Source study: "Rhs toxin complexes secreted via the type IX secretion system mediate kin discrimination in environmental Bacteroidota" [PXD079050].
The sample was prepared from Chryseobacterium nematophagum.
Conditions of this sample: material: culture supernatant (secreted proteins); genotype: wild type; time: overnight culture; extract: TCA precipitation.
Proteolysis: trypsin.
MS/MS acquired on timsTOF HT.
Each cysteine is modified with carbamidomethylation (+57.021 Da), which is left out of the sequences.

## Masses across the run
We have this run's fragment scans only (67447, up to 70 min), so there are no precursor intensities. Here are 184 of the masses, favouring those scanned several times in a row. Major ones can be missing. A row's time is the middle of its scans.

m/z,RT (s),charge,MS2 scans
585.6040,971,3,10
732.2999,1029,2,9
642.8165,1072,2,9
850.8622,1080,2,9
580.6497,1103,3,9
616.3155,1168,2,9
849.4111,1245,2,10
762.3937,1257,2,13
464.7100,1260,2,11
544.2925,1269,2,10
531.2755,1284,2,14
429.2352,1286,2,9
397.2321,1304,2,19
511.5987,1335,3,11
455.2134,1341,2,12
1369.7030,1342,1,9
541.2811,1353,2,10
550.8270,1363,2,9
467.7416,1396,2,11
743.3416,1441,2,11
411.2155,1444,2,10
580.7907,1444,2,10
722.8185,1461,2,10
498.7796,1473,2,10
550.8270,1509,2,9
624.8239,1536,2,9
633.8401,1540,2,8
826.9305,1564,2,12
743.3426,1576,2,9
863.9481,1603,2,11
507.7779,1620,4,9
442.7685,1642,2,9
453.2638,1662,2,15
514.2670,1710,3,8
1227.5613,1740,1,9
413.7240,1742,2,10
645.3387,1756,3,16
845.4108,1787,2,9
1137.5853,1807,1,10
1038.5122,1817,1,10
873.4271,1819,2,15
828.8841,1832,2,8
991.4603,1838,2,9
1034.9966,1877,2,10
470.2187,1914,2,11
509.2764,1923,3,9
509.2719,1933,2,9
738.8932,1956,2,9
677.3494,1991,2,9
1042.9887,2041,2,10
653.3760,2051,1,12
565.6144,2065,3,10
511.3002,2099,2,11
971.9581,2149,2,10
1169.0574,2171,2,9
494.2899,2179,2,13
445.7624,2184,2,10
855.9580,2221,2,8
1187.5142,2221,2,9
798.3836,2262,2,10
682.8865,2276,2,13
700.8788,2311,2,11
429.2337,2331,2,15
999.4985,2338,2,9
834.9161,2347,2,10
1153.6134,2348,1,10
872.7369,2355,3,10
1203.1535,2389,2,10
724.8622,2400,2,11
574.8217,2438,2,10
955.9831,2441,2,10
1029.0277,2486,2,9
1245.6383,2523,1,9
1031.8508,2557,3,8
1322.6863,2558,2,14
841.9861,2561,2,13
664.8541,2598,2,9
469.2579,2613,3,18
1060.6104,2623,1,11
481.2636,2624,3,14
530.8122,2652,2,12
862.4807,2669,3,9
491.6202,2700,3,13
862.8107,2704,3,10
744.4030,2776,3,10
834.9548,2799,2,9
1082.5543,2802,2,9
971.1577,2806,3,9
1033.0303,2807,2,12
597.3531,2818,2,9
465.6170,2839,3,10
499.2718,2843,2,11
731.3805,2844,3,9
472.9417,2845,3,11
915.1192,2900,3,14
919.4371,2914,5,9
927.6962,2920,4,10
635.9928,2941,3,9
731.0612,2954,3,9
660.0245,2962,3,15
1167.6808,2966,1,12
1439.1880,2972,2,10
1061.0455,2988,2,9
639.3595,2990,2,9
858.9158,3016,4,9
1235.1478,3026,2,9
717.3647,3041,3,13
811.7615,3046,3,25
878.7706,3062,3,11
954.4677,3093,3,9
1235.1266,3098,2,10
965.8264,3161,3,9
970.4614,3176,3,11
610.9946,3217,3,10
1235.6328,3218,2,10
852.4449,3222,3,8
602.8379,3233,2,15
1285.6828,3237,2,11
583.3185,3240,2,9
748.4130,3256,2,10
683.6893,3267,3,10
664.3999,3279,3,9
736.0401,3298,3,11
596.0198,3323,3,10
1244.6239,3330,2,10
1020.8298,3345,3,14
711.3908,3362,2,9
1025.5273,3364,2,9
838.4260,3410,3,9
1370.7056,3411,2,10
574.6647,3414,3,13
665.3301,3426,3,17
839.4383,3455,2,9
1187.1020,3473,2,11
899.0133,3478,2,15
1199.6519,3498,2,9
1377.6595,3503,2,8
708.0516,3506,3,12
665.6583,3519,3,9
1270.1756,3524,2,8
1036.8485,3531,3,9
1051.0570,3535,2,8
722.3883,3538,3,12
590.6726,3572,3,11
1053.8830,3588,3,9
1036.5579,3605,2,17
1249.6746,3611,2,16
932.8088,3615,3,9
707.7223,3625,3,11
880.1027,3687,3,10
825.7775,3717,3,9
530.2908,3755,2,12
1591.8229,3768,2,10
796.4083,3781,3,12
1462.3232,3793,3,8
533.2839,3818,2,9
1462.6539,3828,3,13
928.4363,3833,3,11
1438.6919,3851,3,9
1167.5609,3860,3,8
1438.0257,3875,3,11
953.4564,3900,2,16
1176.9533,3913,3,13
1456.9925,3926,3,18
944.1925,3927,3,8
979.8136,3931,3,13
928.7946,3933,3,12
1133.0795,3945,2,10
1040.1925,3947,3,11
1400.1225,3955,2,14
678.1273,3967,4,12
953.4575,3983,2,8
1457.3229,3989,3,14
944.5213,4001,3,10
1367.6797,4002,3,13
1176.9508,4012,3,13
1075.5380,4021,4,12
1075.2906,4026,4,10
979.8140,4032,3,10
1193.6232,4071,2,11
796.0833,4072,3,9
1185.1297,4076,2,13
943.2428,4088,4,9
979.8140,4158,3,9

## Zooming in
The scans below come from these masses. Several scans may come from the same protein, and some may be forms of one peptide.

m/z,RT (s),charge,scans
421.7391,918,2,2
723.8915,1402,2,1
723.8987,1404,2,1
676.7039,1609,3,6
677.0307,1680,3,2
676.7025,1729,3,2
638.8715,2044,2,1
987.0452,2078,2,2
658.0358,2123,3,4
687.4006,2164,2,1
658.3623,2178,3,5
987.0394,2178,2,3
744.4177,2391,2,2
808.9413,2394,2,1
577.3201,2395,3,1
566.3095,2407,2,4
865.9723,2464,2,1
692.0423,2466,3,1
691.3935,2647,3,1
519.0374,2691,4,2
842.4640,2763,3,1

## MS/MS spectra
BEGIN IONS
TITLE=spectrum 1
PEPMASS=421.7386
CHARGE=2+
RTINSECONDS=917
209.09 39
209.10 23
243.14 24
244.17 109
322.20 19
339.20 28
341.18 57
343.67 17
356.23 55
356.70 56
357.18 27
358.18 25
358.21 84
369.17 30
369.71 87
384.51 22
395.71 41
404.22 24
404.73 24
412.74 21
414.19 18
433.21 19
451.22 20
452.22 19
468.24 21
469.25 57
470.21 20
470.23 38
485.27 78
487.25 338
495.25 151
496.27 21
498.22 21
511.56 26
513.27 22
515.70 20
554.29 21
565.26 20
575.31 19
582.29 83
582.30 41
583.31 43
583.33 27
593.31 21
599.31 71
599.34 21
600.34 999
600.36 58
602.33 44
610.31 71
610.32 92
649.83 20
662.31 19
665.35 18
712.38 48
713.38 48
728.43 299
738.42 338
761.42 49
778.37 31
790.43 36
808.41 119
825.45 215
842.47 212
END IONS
Fragment annotation: y5 = 600.34 | y4 = 487.25 | y6 = 728.43 | parent = 842.47 | y2 = 244.17 | y3 = 358.21 | b5-NH3 = 582.29 | b4 = 485.27 | b5 = 599.31 | y3-NH3 = 341.18 | b3 = 356.23 | y5-NH3 = 583.31 | y4-NH3 = 470.23 | b3-NH3 = 339.20 | int IEN = 357.18 | b2 = 243.14 | parent-H2O++ = 412.74 | b4-NH3 = 468.24
Best candidate: NKIENPK
ID confidence: high, 99%

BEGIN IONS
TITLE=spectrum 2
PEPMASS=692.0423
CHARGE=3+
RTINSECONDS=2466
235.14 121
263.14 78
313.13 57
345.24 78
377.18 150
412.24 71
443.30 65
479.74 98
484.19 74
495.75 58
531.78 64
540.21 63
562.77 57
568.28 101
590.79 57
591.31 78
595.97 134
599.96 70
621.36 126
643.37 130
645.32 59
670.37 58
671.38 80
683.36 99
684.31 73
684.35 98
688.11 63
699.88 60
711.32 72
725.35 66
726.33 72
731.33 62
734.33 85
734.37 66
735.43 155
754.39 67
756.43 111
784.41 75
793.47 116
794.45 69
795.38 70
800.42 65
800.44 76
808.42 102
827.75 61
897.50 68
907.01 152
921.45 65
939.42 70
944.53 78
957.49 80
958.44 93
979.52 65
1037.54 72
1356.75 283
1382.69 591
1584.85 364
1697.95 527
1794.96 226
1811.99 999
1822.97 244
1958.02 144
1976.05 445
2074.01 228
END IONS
Fragment annotation: y17 = 1811.99 | y16 = 1697.95 | y15 = 1584.85 | y13 = 1356.75 | y17-NH3 = 1794.96 | y14++ = 735.43 | b3 = 377.18 | y18-NH3 = 1958.02 | y12++ = 621.36 | a2 = 235.14 | b2 = 263.14 | y15-NH3++ = 784.41 | y17-H2O++ = 897.50 | y4 = 443.30 | y18-NH3++ = 979.52 | y13-NH3++ = 670.37
Best candidate: VYNLDIN(+0.98)GLKNALSN(+0.98)APKK
ID confidence: very low, 30%
Alternative assignments: VYNLDIN(+0.98)GLKN(+0.98)ALSNAPKK - very low, 25%; other - low, 45%

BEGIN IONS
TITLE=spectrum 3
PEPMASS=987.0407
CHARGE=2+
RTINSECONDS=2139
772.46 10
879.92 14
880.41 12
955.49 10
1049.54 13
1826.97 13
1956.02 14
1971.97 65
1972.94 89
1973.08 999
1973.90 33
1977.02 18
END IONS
Fragment annotation: parent = 1973.08 | b16 = 1826.97 | y7 = 772.46
Best candidate: NKIENPKVYN(+0.98)LDINGLK
ID confidence: very low, 25%
Alternative assignments: N(+0.98)KIENPKVYNLDINGLK - very low, 15%; NKIEN(+0.98)PKVYNLDINGLK - very low, 10%; NKIENPKVYNLDIN(+0.98)GLK - very low, 5%; other - low, 45%

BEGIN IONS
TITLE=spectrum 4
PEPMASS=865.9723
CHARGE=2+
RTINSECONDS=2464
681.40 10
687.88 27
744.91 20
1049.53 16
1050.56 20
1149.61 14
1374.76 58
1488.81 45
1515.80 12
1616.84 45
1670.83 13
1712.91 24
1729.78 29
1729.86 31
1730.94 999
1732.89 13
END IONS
Fragment annotation: parent = 1730.94 | y12 = 1374.76 | y13 = 1488.81 | y12++ = 687.88 | y13++ = 744.91 | y9 = 1050.56 | y10 = 1149.61 | b6 = 681.40
Best candidate: IENPKVYNLDIN(+0.98)GLK
ID confidence: medium, 75%
Alternative assignments: IENPKVYN(+0.98)LDINGLK - very low, 10%; other - very low, 15%

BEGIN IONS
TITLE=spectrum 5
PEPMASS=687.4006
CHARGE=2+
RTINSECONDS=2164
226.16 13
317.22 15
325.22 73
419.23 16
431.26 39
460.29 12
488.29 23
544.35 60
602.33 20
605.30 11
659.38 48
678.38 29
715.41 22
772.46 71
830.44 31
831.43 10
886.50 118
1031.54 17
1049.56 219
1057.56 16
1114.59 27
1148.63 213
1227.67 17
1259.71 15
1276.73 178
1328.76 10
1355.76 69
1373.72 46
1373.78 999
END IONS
Fragment annotation: parent = 1373.78 | y9 = 1049.56 | y10 = 1148.63 | y11 = 1276.73 | y8 = 886.50 | b3 = 325.22 | y7 = 772.46 | y5 = 544.35 | y6 = 659.38 | y4 = 431.26 | b7 = 830.44 | parent-H2O++ = 678.38 | b10 = 1114.59 | b4 = 488.29 | b6 = 715.41 | b5 = 602.33 | b11 = 1227.67 | b9 = 1057.56 | y11-NH3 = 1259.71 | y3 = 317.22 | b2 = 226.16 | a4 = 460.29
Best candidate: PKVYNLDINGLK
ID confidence: high, 99%

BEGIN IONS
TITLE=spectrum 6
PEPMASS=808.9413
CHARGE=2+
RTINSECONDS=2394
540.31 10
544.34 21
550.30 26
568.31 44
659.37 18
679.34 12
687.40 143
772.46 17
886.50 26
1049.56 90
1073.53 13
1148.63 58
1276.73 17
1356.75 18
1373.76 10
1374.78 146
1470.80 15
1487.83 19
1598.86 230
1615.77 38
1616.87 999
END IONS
Against scan 5, this peptide measures about 243.08 Da heavier. Shared peaks include that scan's y5, y6, y7, y8, y9, y10 and y11. Shifted by that mass: that scan's b3 to 568.31 (b5 here), b7 to 1073.53 (b9 here).
Fragment annotation: parent = 1616.87 | y12++ = 687.40 | y9 = 1049.56 | y10 = 1148.63 | b5 = 568.31 | y8 = 886.50 | b5-H2O = 550.30 | y5 = 544.34 | y13 = 1487.83 | y6 = 659.37 | y12-NH3 = 1356.75 | y7 = 772.46 | y11 = 1276.73 | y13-NH3 = 1470.80 | b9 = 1073.53 | b12++ = 679.34 | y12 = 1373.76 | a5 = 540.31
Best candidate: ENPKVYNLDINGLK
ID confidence: high, 99%

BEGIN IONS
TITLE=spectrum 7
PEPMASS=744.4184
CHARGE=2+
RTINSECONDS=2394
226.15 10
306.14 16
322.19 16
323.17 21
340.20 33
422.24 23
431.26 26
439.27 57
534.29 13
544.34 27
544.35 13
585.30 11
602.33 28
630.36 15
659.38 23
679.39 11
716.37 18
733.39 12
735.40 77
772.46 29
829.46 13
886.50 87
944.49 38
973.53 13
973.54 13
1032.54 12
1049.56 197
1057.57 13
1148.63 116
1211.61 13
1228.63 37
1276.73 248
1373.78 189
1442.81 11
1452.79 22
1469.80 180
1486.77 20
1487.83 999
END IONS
Compared with scan 5, this peptide measures about 114.04 Da heavier. The peaks in common include that scan's y4, y5, y6, y7, y8, y9, y10 and y11. Moved by the same mass: that scan's b2 to 340.20 (b3 here), b3 to 439.27 (b4 here), b4 to 602.33 (b5 here), b5 to 716.37 (b6 here), b6 to 829.46 (b7 here).
Fragment annotation: parent = 1487.83 | y11 = 1276.73 | y9 = 1049.56 | y12 = 1373.78 | y10 = 1148.63 | y8 = 886.50 | b4 = 439.27 | b8 = 944.49 | b11 = 1228.63 | b3 = 340.20 | y7 = 772.46 | b5 = 602.33 | y5 = 544.34 | y4 = 431.26 | b4-NH3 = 422.24 | y6 = 659.38 | b3-NH3 = 323.17 | b6 = 716.37 | b3-H2O = 322.19 | y11-NH3++ = 630.36 | b7 = 829.46 | b11-NH3 = 1211.61 | b9 = 1057.57 | y9-NH3 = 1032.54 | b5-NH3 = 585.30 | int PK = 226.15
Best candidate: NPKVYNLDINGLK
ID confidence: high, 99%

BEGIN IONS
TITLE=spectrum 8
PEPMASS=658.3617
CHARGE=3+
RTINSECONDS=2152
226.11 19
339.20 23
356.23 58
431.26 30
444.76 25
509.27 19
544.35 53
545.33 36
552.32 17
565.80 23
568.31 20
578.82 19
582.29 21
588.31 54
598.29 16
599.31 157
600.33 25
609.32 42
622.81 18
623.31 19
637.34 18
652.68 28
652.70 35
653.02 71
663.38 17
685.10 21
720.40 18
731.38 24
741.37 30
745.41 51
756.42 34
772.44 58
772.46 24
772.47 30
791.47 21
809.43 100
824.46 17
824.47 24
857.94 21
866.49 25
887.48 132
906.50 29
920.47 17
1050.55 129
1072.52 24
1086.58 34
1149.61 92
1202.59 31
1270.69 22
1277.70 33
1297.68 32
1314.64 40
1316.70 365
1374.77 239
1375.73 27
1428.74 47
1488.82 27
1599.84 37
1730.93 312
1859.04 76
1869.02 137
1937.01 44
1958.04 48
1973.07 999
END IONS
Compared with scan 7, this peptide measures about 485.24 Da heavier. Recurring here: scan 7's y4, y5 and y7. Moved by the same mass: that scan's y12 to 1859.04 (y16 here).
Fragment annotation: parent = 1973.07 | y15 = 1730.93 | y12 = 1374.77 | b5 = 599.31 | y8 = 887.48 | y9 = 1050.55 | y14++ = 809.43 | y10 = 1149.61 | y16 = 1859.04 | b3 = 356.23 | y5 = 544.35 | y14-H2O = 1599.84 | b9 = 1086.58 | y11 = 1277.70 | b11-NH3 = 1297.68 | y4 = 431.26 | b8-NH3 = 906.50 | parent-NH3+++ = 652.68 | y13 = 1488.82 | y7 = 772.46 | b3-NH3 = 339.20 | b5-NH3 = 582.29 | b7 = 824.46
Best candidate: NKIENPKVYN(+0.98)LDINGLK
ID confidence: fairly high, 95%

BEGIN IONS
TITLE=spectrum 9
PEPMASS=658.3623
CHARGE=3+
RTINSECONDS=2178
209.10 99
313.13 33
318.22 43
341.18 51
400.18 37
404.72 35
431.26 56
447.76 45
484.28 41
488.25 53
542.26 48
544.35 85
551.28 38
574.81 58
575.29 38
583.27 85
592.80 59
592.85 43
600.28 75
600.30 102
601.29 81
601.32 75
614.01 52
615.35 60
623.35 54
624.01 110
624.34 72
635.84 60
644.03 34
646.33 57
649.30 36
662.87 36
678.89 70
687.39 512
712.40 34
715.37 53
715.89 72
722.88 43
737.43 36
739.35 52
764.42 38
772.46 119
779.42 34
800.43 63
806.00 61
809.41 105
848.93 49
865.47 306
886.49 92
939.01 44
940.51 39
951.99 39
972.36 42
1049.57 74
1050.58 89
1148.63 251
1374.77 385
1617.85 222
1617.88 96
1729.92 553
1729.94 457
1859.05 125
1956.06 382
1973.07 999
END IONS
Same precursor as scan 8 and at about the same time. A modification may sit on another residue here, which would move the fragments between the two sites. Recurring here: that scan's y4, y5 and y7.
Fragment annotation: parent = 1973.07 | y12++ = 687.39 | y15 = 1729.94 | y15++ = 865.47 | y10 = 1148.63 | y7 = 772.46 | b5 = 600.30 | y8 = 886.49 | y9 isotope = 1050.58 | y5 = 544.35 | b5-NH3 = 583.27 | b10++ = 601.32 | y9 = 1049.57 | y12-NH3++ = 678.89 | y14-NH3++ = 800.43 | b10-NH3++ = 592.80 | y10++ = 574.81 | y4 = 431.26 | b12++ = 715.37 | b15-NH3++ = 848.93 | int DING = 400.18 | b7-NH3++ = 404.72
Best candidate: N(+0.98)KIENPKVYNLDINGLK
ID confidence: medium, 75%
Alternative assignments: NKIEN(+0.98)PKVYNLDINGLK - very low, 25%

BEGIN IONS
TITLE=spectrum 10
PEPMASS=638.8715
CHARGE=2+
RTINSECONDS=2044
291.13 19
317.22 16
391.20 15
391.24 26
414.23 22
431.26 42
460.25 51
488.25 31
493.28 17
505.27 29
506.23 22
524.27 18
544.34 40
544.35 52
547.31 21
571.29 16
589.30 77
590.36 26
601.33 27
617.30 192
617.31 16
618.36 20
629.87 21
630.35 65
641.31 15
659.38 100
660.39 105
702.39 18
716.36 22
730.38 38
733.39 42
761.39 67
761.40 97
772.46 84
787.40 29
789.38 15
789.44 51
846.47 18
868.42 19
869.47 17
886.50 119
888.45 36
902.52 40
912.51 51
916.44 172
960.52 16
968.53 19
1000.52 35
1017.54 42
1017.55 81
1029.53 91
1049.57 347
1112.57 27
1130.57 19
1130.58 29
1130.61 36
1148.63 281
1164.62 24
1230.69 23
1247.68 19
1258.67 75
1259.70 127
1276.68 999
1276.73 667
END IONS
Against scan 5, the neutral mass is about 97.06 Da lighter. The peaks in common include scan 5's y3, y4, y5, y6, y7, y8, y9 and y10. Shifted by that mass: scan 5's b4 to 391.24 (b3 here), b5 to 505.27 (b4 here), b6 to 618.36 (b5 here), b7 to 733.39 (b6 here), b9 to 960.52 (b8 here).
Fragment annotation: parent = 1276.73 | y9 = 1049.57 | y10 = 1148.63 | y8 = 886.50 | y6 = 659.38 | y7 = 772.46 | parent-NH3++ = 630.35 | b9 = 1017.54 | y4 = 431.26 | b6 = 733.39 | y5 = 544.34 | b10 = 1130.61 | b9-NH3 = 1000.52 | b4-NH3 = 488.25 | b4 = 505.27 | b5-NH3 = 601.33 | b3 = 391.24 | a5 = 590.36 | int YNLD = 506.23 | y4-NH3 = 414.23 | b6-NH3 = 716.36 | parent-H2O++ = 629.87 | b5 = 618.36 | b7 = 846.47 | y8-NH3 = 869.47 | b8 = 960.52 | y3 = 317.22 | int YNL = 391.20
Best candidate: KVYNLDINGLK
ID confidence: high, 99%

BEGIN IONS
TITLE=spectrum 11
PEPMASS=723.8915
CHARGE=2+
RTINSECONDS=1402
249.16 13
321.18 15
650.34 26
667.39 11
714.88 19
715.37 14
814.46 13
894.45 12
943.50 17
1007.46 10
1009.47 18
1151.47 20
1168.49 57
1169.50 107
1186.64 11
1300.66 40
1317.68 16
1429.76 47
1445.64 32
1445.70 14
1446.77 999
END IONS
Fragment annotation: parent = 1446.77 | b11 = 1300.66 | parent-H2O++ = 714.88 | b8 = 943.50 | parent-NH3++ = 715.37 | b7 = 814.46 | b10 = 1186.64 | b6 = 667.39
Best candidate: RPTVNVFEN(+0.98)KNK
ID confidence: low, 45%
Alternative assignments: RPTVNVFENKN(+0.98)K - very low, 25%; other - very low, 30%

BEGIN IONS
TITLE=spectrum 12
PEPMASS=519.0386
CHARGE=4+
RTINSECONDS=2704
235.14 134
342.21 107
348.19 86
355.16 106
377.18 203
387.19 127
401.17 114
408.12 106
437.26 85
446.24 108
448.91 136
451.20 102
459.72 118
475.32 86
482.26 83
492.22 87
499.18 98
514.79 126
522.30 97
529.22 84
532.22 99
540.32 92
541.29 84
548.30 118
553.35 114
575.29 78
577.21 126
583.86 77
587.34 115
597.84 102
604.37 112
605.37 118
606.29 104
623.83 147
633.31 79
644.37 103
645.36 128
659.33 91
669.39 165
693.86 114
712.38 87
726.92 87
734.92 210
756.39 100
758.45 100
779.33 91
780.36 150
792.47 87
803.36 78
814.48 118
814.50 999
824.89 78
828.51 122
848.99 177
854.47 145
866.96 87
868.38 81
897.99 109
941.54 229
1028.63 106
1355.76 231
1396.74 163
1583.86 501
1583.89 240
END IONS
Fragment annotation: no assignments
Best candidate: unknown

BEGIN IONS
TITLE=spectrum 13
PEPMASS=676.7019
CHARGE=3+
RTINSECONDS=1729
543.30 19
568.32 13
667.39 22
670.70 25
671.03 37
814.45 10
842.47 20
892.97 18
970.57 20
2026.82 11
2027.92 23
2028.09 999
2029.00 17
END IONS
Fragment annotation: parent = 2028.09 | parent-NH3+++ = 671.03 | parent-H2O+++ = 670.70 | b6 = 667.39 | y7 = 842.47 | y8 = 970.57 | y9++ = 543.30 | b15++ = 892.97 | b5 = 568.32 | b7 = 814.45
Best candidate: RPTVNVFEN(+0.98)KNKIENPK
ID confidence: fairly high, 85%
Alternative assignments: other - very low, 15%

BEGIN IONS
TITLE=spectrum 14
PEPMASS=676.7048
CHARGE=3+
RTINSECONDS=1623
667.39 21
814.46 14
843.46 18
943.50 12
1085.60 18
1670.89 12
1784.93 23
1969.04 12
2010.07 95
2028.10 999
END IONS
Fragment annotation: parent = 2028.10 | b15 = 1784.93 | b6 = 667.39 | y7 = 843.46 | y9 = 1085.60 | b7 = 814.46 | b8 = 943.50 | b14 = 1670.89
Best candidate: RPTVNVFENKN(+0.98)KIENPK
ID confidence: medium, 75%
Alternative assignments: RPTVNVFENKNKIEN(+0.98)PK - very low, 5%; other - very low, 20%

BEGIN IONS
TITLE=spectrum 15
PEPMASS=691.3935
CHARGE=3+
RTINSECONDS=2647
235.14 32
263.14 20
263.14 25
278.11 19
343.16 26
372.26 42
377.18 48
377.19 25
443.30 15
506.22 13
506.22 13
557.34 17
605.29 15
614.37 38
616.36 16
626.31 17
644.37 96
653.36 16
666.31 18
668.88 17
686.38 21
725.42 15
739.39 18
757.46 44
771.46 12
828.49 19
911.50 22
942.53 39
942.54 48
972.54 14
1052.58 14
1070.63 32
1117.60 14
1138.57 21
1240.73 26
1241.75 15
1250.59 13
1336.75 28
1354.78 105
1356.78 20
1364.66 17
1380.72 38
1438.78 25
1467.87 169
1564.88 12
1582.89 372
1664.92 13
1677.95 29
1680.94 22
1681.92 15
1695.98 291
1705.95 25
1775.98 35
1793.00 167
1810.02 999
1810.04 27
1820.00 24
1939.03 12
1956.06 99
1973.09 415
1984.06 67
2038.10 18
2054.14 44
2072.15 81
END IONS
Fragment annotation: y17 = 1810.02 | y18 = 1973.09 | y15 = 1582.89 | y16 = 1695.98 | y14 = 1467.87 | y17-NH3 = 1793.00 | y13 = 1354.78 | y18-NH3 = 1956.06 | y6 = 644.37 | parent = 2072.15 | b3 = 377.18 | y9 = 942.54 | y7 = 757.46 | y3 = 372.26 | a2 = 235.14 | y10 = 1070.63 | y16-H2O = 1677.95 | int NLD = 343.16 | y12 = 1240.73 | b2 = 263.14 | int YN = 278.11 | y8 = 828.49 | y5 = 557.34 | y13-H2O++ = 668.88 | y4 = 443.30 | b5 = 605.29 | int YNLD = 506.22 | y15-H2O = 1564.88
Best candidate: VYNLDINGLKNALSNAPKK
ID confidence: high, 99%

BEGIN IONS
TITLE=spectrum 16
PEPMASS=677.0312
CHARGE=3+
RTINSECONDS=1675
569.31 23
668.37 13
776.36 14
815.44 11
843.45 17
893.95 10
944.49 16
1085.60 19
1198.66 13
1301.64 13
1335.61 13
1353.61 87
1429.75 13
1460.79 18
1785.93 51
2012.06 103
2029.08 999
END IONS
Relative to scan 13, this peptide measures about 0.99 Da heavier. Shifted by that mass: that scan's b5 to 569.31, b6 to 668.37, b7 to 815.44, y7 to 843.45.
Fragment annotation: parent = 2029.08 | b15 = 1785.93 | b5 = 569.31 | y9 = 1085.60 | y12 = 1460.79 | y7 = 843.45 | b8 = 944.49 | b11 = 1301.64 | b6 = 668.37 | b12 = 1429.75 | b7 = 815.44
Best candidate: RPTVN(+0.98)VFENKN(+0.98)KIENPK
ID confidence: medium, 75%
Alternative assignments: other - very low, 25%

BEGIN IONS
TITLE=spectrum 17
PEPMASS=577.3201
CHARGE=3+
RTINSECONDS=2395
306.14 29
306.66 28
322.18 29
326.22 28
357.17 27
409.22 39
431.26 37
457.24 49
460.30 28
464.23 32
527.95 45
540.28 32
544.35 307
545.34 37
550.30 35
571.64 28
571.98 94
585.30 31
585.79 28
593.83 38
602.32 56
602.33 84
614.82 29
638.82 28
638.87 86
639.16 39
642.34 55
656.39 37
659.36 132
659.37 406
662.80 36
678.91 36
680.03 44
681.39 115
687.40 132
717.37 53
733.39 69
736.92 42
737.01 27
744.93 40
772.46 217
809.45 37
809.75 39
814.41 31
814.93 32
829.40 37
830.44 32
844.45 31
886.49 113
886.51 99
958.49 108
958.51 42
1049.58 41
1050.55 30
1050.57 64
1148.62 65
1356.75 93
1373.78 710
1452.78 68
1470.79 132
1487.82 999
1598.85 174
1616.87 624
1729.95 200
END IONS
Against scan 6, this peptide measures about 113.07 Da heavier. Shared peaks include scan 6's y6, y7, y8, y9, y10, y12, y12++ and y13. Moved by the same mass: that scan's b5 to 681.39 (b6 here).
Fragment annotation: y13 = 1487.82 | y12 = 1373.78 | y14 = 1616.87 | y6 = 659.37 | y5 = 544.35 | y7 = 772.46 | parent = 1729.95 | y14-H2O = 1598.85 | y12++ = 687.40 | y13-NH3 = 1470.79 | b6 = 681.39 | y8 = 886.49 | y12-NH3 = 1356.75 | y11++ = 638.87 | int PKVYN = 602.33 | y10 = 1148.62 | y6-NH3 = 642.34 | b8 = 958.51 | y9 = 1049.58 | y4 = 431.26 | b10-NH3++ = 585.30 | b7 = 844.45 | parent-NH3+++ = 571.64
Best candidate: IENPKVYNLDINGLK
ID confidence: high, 99%

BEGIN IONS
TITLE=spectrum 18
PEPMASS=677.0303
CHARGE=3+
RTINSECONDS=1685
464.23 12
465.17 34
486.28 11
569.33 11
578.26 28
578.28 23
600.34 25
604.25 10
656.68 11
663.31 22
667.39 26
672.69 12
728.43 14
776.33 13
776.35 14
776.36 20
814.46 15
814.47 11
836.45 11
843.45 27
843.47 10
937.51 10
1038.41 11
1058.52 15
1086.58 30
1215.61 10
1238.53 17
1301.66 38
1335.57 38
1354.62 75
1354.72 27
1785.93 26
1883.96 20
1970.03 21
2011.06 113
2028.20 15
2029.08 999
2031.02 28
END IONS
Against scan 13, the neutral mass is about 0.99 Da heavier. Recurring here: scan 13's b6 and b7. Moved by the same mass: that scan's y7 to 843.45.
Fragment annotation: parent = 2029.08 | b11 = 1301.66 | y9 = 1086.58 | y7 = 843.45 | b6 = 667.39 | b15 = 1785.93 | y5 = 600.34 | b9 = 1058.52 | b7 = 814.46 | y6 = 728.43 | b14++ = 836.45 | y8++ = 486.28 | y10 = 1215.61
Best candidate: RPTVNVFEN(+0.98)KN(+0.98)KIENPK
ID confidence: fairly high, 90%

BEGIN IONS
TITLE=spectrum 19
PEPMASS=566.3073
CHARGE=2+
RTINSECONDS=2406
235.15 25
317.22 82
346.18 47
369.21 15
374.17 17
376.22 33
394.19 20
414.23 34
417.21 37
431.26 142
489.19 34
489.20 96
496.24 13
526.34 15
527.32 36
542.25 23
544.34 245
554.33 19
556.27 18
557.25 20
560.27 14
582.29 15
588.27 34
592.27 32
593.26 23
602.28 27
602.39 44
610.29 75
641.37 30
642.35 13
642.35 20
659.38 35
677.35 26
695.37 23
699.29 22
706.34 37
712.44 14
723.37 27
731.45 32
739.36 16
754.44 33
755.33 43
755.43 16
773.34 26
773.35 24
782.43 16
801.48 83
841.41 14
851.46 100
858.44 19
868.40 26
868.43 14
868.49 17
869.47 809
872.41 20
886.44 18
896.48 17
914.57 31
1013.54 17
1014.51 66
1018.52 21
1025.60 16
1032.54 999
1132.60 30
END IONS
Compared with scan 10, the neutral mass is about 145.13 Da lighter. Recurring here: that scan's y3, y4, y5 and y6. Shifted by that mass: that scan's b6 to 588.27 (b5 here), b9 to 872.41 (b8 here).
Fragment annotation: y9 = 1032.54 | y8 = 869.47 | y5 = 544.34 | y4 = 431.26 | y8-H2O = 851.46 | int YN(-17.03)LD = 489.20 | y3 = 317.22 | y9-H2O = 1014.51 | y5-NH3 = 527.32 | y6 = 659.38 | y4-NH3 = 414.23 | b5 = 588.27 | y7-H2O = 754.44 | y6-H2O = 641.37 | a2 = 235.15 | b8 = 872.41 | int YN(-17.03)L = 374.17 | y7-NH3 = 755.43 | a5 = 560.27 | y6-NH3 = 642.35
Best candidate: VYN(-17.03)LDINGLK
ID confidence: medium, 70%
Alternative assignments: other - very low, 30%

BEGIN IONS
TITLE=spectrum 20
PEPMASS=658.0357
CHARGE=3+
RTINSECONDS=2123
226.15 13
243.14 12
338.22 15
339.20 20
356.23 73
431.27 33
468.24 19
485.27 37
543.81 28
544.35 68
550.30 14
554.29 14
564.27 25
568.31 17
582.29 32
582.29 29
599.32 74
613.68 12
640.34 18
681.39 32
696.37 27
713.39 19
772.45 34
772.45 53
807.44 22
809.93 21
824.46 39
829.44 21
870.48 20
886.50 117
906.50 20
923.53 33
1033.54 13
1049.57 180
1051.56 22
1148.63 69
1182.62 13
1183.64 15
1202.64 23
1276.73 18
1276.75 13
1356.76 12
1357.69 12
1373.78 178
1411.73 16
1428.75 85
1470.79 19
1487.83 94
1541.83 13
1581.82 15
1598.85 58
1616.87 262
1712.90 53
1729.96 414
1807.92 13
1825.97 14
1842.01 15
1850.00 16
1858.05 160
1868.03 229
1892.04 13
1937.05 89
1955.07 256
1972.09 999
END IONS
Against scan 8, the neutral mass is about 0.98 Da lighter. The peaks in common include that scan's b3, b5, b7, y4, y5 and y7. Shifted by that mass: that scan's y8 to 886.50, y9 to 1049.57, y10 to 1148.63, y11 to 1276.73, y12 to 1373.78.
Fragment annotation: parent = 1972.09 | y15 = 1729.96 | y14 = 1616.87 | y9 = 1049.57 | y12 = 1373.78 | y16 = 1858.05 | y8 = 886.50 | y13 = 1487.83 | b12 = 1428.75 | b5 = 599.32 | b3 = 356.23 | y10 = 1148.63 | y5 = 544.35 | y14-H2O = 1598.85 | y7 = 772.45 | b15 = 1712.90 | b7 = 824.46 | b4 = 485.27 | b8 = 923.53 | y4 = 431.27 | b5-NH3 = 582.29 | b9++ = 543.81 | b6 = 696.37 | b7-NH3 = 807.44 | b8-NH3 = 906.50 | b4-NH3 = 468.24 | y13-NH3 = 1470.79 | y11 = 1276.73 | b12-NH3 = 1411.73 | b3-H2O = 338.22 | b16 = 1825.97 | b13 = 1541.83 | y12-NH3 = 1356.76 | b2 = 243.14
Best candidate: NKIENPKVYNLDINGLK
ID confidence: high, 99%

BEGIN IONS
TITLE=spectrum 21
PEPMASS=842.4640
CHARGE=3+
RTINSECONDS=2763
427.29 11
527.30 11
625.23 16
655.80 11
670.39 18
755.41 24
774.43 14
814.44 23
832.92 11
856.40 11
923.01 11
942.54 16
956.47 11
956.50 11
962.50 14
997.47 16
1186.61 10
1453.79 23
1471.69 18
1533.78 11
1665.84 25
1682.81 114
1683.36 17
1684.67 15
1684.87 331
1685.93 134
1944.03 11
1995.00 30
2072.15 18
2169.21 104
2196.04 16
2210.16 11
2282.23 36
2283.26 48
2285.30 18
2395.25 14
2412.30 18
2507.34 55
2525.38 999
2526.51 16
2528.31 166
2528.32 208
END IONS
Against scan 17, this peptide measures about 795.43 Da heavier. Shifted by that mass: that scan's y10 to 1944.03 (y18 here), y12 to 2169.21 (y20 here), y13 to 2283.26 (y21 here), y14 to 2412.30 (y22 here).
Fragment annotation: parent = 2525.38 | y20 = 2169.21 | y21 = 2283.26 | b21 = 2282.23 | y8 = 814.44 | y13++ = 670.39 | y19 = 2072.15 | y22 = 2412.30 | y9 = 942.54 | y22-NH3 = 2395.25 | y17++ = 923.01 | y18 = 1944.03 | b10 = 1186.61
Best candidate: IENPKVYNLDINGLKNALSNAPK
ID confidence: fairly high, 90%

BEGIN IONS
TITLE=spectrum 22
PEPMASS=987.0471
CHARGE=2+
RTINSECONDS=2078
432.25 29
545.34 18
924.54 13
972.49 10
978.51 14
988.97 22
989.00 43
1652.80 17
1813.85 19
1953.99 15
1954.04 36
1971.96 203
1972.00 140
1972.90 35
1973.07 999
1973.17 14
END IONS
Fragment annotation: no assignments
Best candidate: no confident match

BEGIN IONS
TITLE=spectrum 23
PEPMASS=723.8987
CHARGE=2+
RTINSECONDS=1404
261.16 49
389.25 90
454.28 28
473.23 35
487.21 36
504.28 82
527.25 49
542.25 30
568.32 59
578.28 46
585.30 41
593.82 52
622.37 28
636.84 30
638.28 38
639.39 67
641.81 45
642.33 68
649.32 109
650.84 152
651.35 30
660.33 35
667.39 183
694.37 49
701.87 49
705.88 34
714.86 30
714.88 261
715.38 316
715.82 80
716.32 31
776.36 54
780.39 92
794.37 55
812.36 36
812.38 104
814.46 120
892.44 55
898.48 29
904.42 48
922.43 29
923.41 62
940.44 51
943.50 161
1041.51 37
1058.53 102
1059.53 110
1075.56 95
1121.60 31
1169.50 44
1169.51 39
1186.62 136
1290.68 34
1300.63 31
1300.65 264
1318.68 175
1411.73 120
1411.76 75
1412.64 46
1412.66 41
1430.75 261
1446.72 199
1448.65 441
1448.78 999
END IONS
Compared with scan 13, the neutral mass is about 581.30 Da lighter. Shared peaks include scan 13's b5, b6 and b7.
Fragment annotation: parent-NH3++ = 715.38 | b11 = 1300.65 | parent-H2O++ = 714.88 | b6 = 667.39 | b8 = 943.50 | b11++ = 650.84 | b10 = 1186.62 | b7 = 814.46 | b9 isotope = 1059.53 | b9 = 1058.53 | y9-NH3 = 1075.56 | y6 = 780.39 | y3 = 389.25 | y4 = 504.28 | b11-NH3++ = 642.33 | a6 = 639.39 | b5 = 568.32 | b10++ = 593.82 | y2 = 261.16 | b10-NH3++ = 585.30 | b9-NH3 = 1041.51 | y11 = 1290.68 | y11-H2O++ = 636.84 | b4 = 454.28
Best candidate: RPTVNVFEN(+0.98)KNK
ID confidence: fairly high, 90%

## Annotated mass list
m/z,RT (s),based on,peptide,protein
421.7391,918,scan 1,NKIENPK,T9SS C-terminal target domain-containing protein (A0A3M7LD22)
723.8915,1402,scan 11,RPTVNVFEN(+0.98)KNK (only a guess),"T9SS C-terminal target domain-containing protein (A0A3M7LD22), if the peptide is right"
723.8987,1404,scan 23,RPTVNVFEN(+0.98)KNK,T9SS C-terminal target domain-containing protein (A0A3M7LD22)
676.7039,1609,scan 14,RPTVNVFENKN(+0.98)KIENPK (uncertain),"T9SS C-terminal target domain-containing protein (A0A3M7LD22), if the peptide is right"
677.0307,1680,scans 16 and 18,RPTVNVFEN(+0.98)KN(+0.98)KIENPK,T9SS C-terminal target domain-containing protein (A0A3M7LD22)
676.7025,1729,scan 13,RPTVNVFEN(+0.98)KNKIENPK,T9SS C-terminal target domain-containing protein (A0A3M7LD22)
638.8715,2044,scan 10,KVYNLDINGLK,T9SS C-terminal target domain-containing protein (A0A3M7LD22)
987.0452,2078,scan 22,unlabelled,-
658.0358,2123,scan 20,NKIENPKVYNLDINGLK,T9SS C-terminal target domain-containing protein (A0A3M7LD22)
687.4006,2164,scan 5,PKVYNLDINGLK,T9SS C-terminal target domain-containing protein (A0A3M7LD22)
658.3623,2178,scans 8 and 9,NKIENPKVYN(+0.98)LDINGLK,T9SS C-terminal target domain-containing protein (A0A3M7LD22)
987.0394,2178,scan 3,NKIENPKVYN(+0.98)LDINGLK (only a guess),"T9SS C-terminal target domain-containing protein (A0A3M7LD22), if the peptide is right"
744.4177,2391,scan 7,NPKVYNLDINGLK,T9SS C-terminal target domain-containing protein (A0A3M7LD22)
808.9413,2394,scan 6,ENPKVYNLDINGLK,T9SS C-terminal target domain-containing protein (A0A3M7LD22)
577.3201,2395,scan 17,IENPKVYNLDINGLK,T9SS C-terminal target domain-containing protein (A0A3M7LD22)
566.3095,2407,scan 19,VYN(-17.03)LDINGLK (uncertain),"T9SS C-terminal target domain-containing protein (A0A3M7LD22), if the peptide is right"
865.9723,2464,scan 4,IENPKVYNLDIN(+0.98)GLK (site uncertain),T9SS C-terminal target domain-containing protein (A0A3M7LD22)
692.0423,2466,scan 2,VYNLDIN(+0.98)GLKNALSN(+0.98)APKK (only a guess),"T9SS C-terminal target domain-containing protein (A0A3M7LD22), if the peptide is right"
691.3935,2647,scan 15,VYNLDINGLKNALSNAPKK,T9SS C-terminal target domain-containing protein (A0A3M7LD22)
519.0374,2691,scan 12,unlabelled,-
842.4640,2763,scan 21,IENPKVYNLDINGLKNALSNAPK,T9SS C-terminal target domain-containing protein (A0A3M7LD22)

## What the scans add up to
- Scans 1, 4, 5, 6, 7, 8, 9, 10, 13, 15, 17, 18, 20, 21 and 23: 11 peptides of T9SS C-terminal target domain-containing protein (D1632_11050, A0A3M7LD22). These scans cover residues 31-66 of its 975 residues. Scans 2, 3, 11, 14, 16 and 19 may belong here too.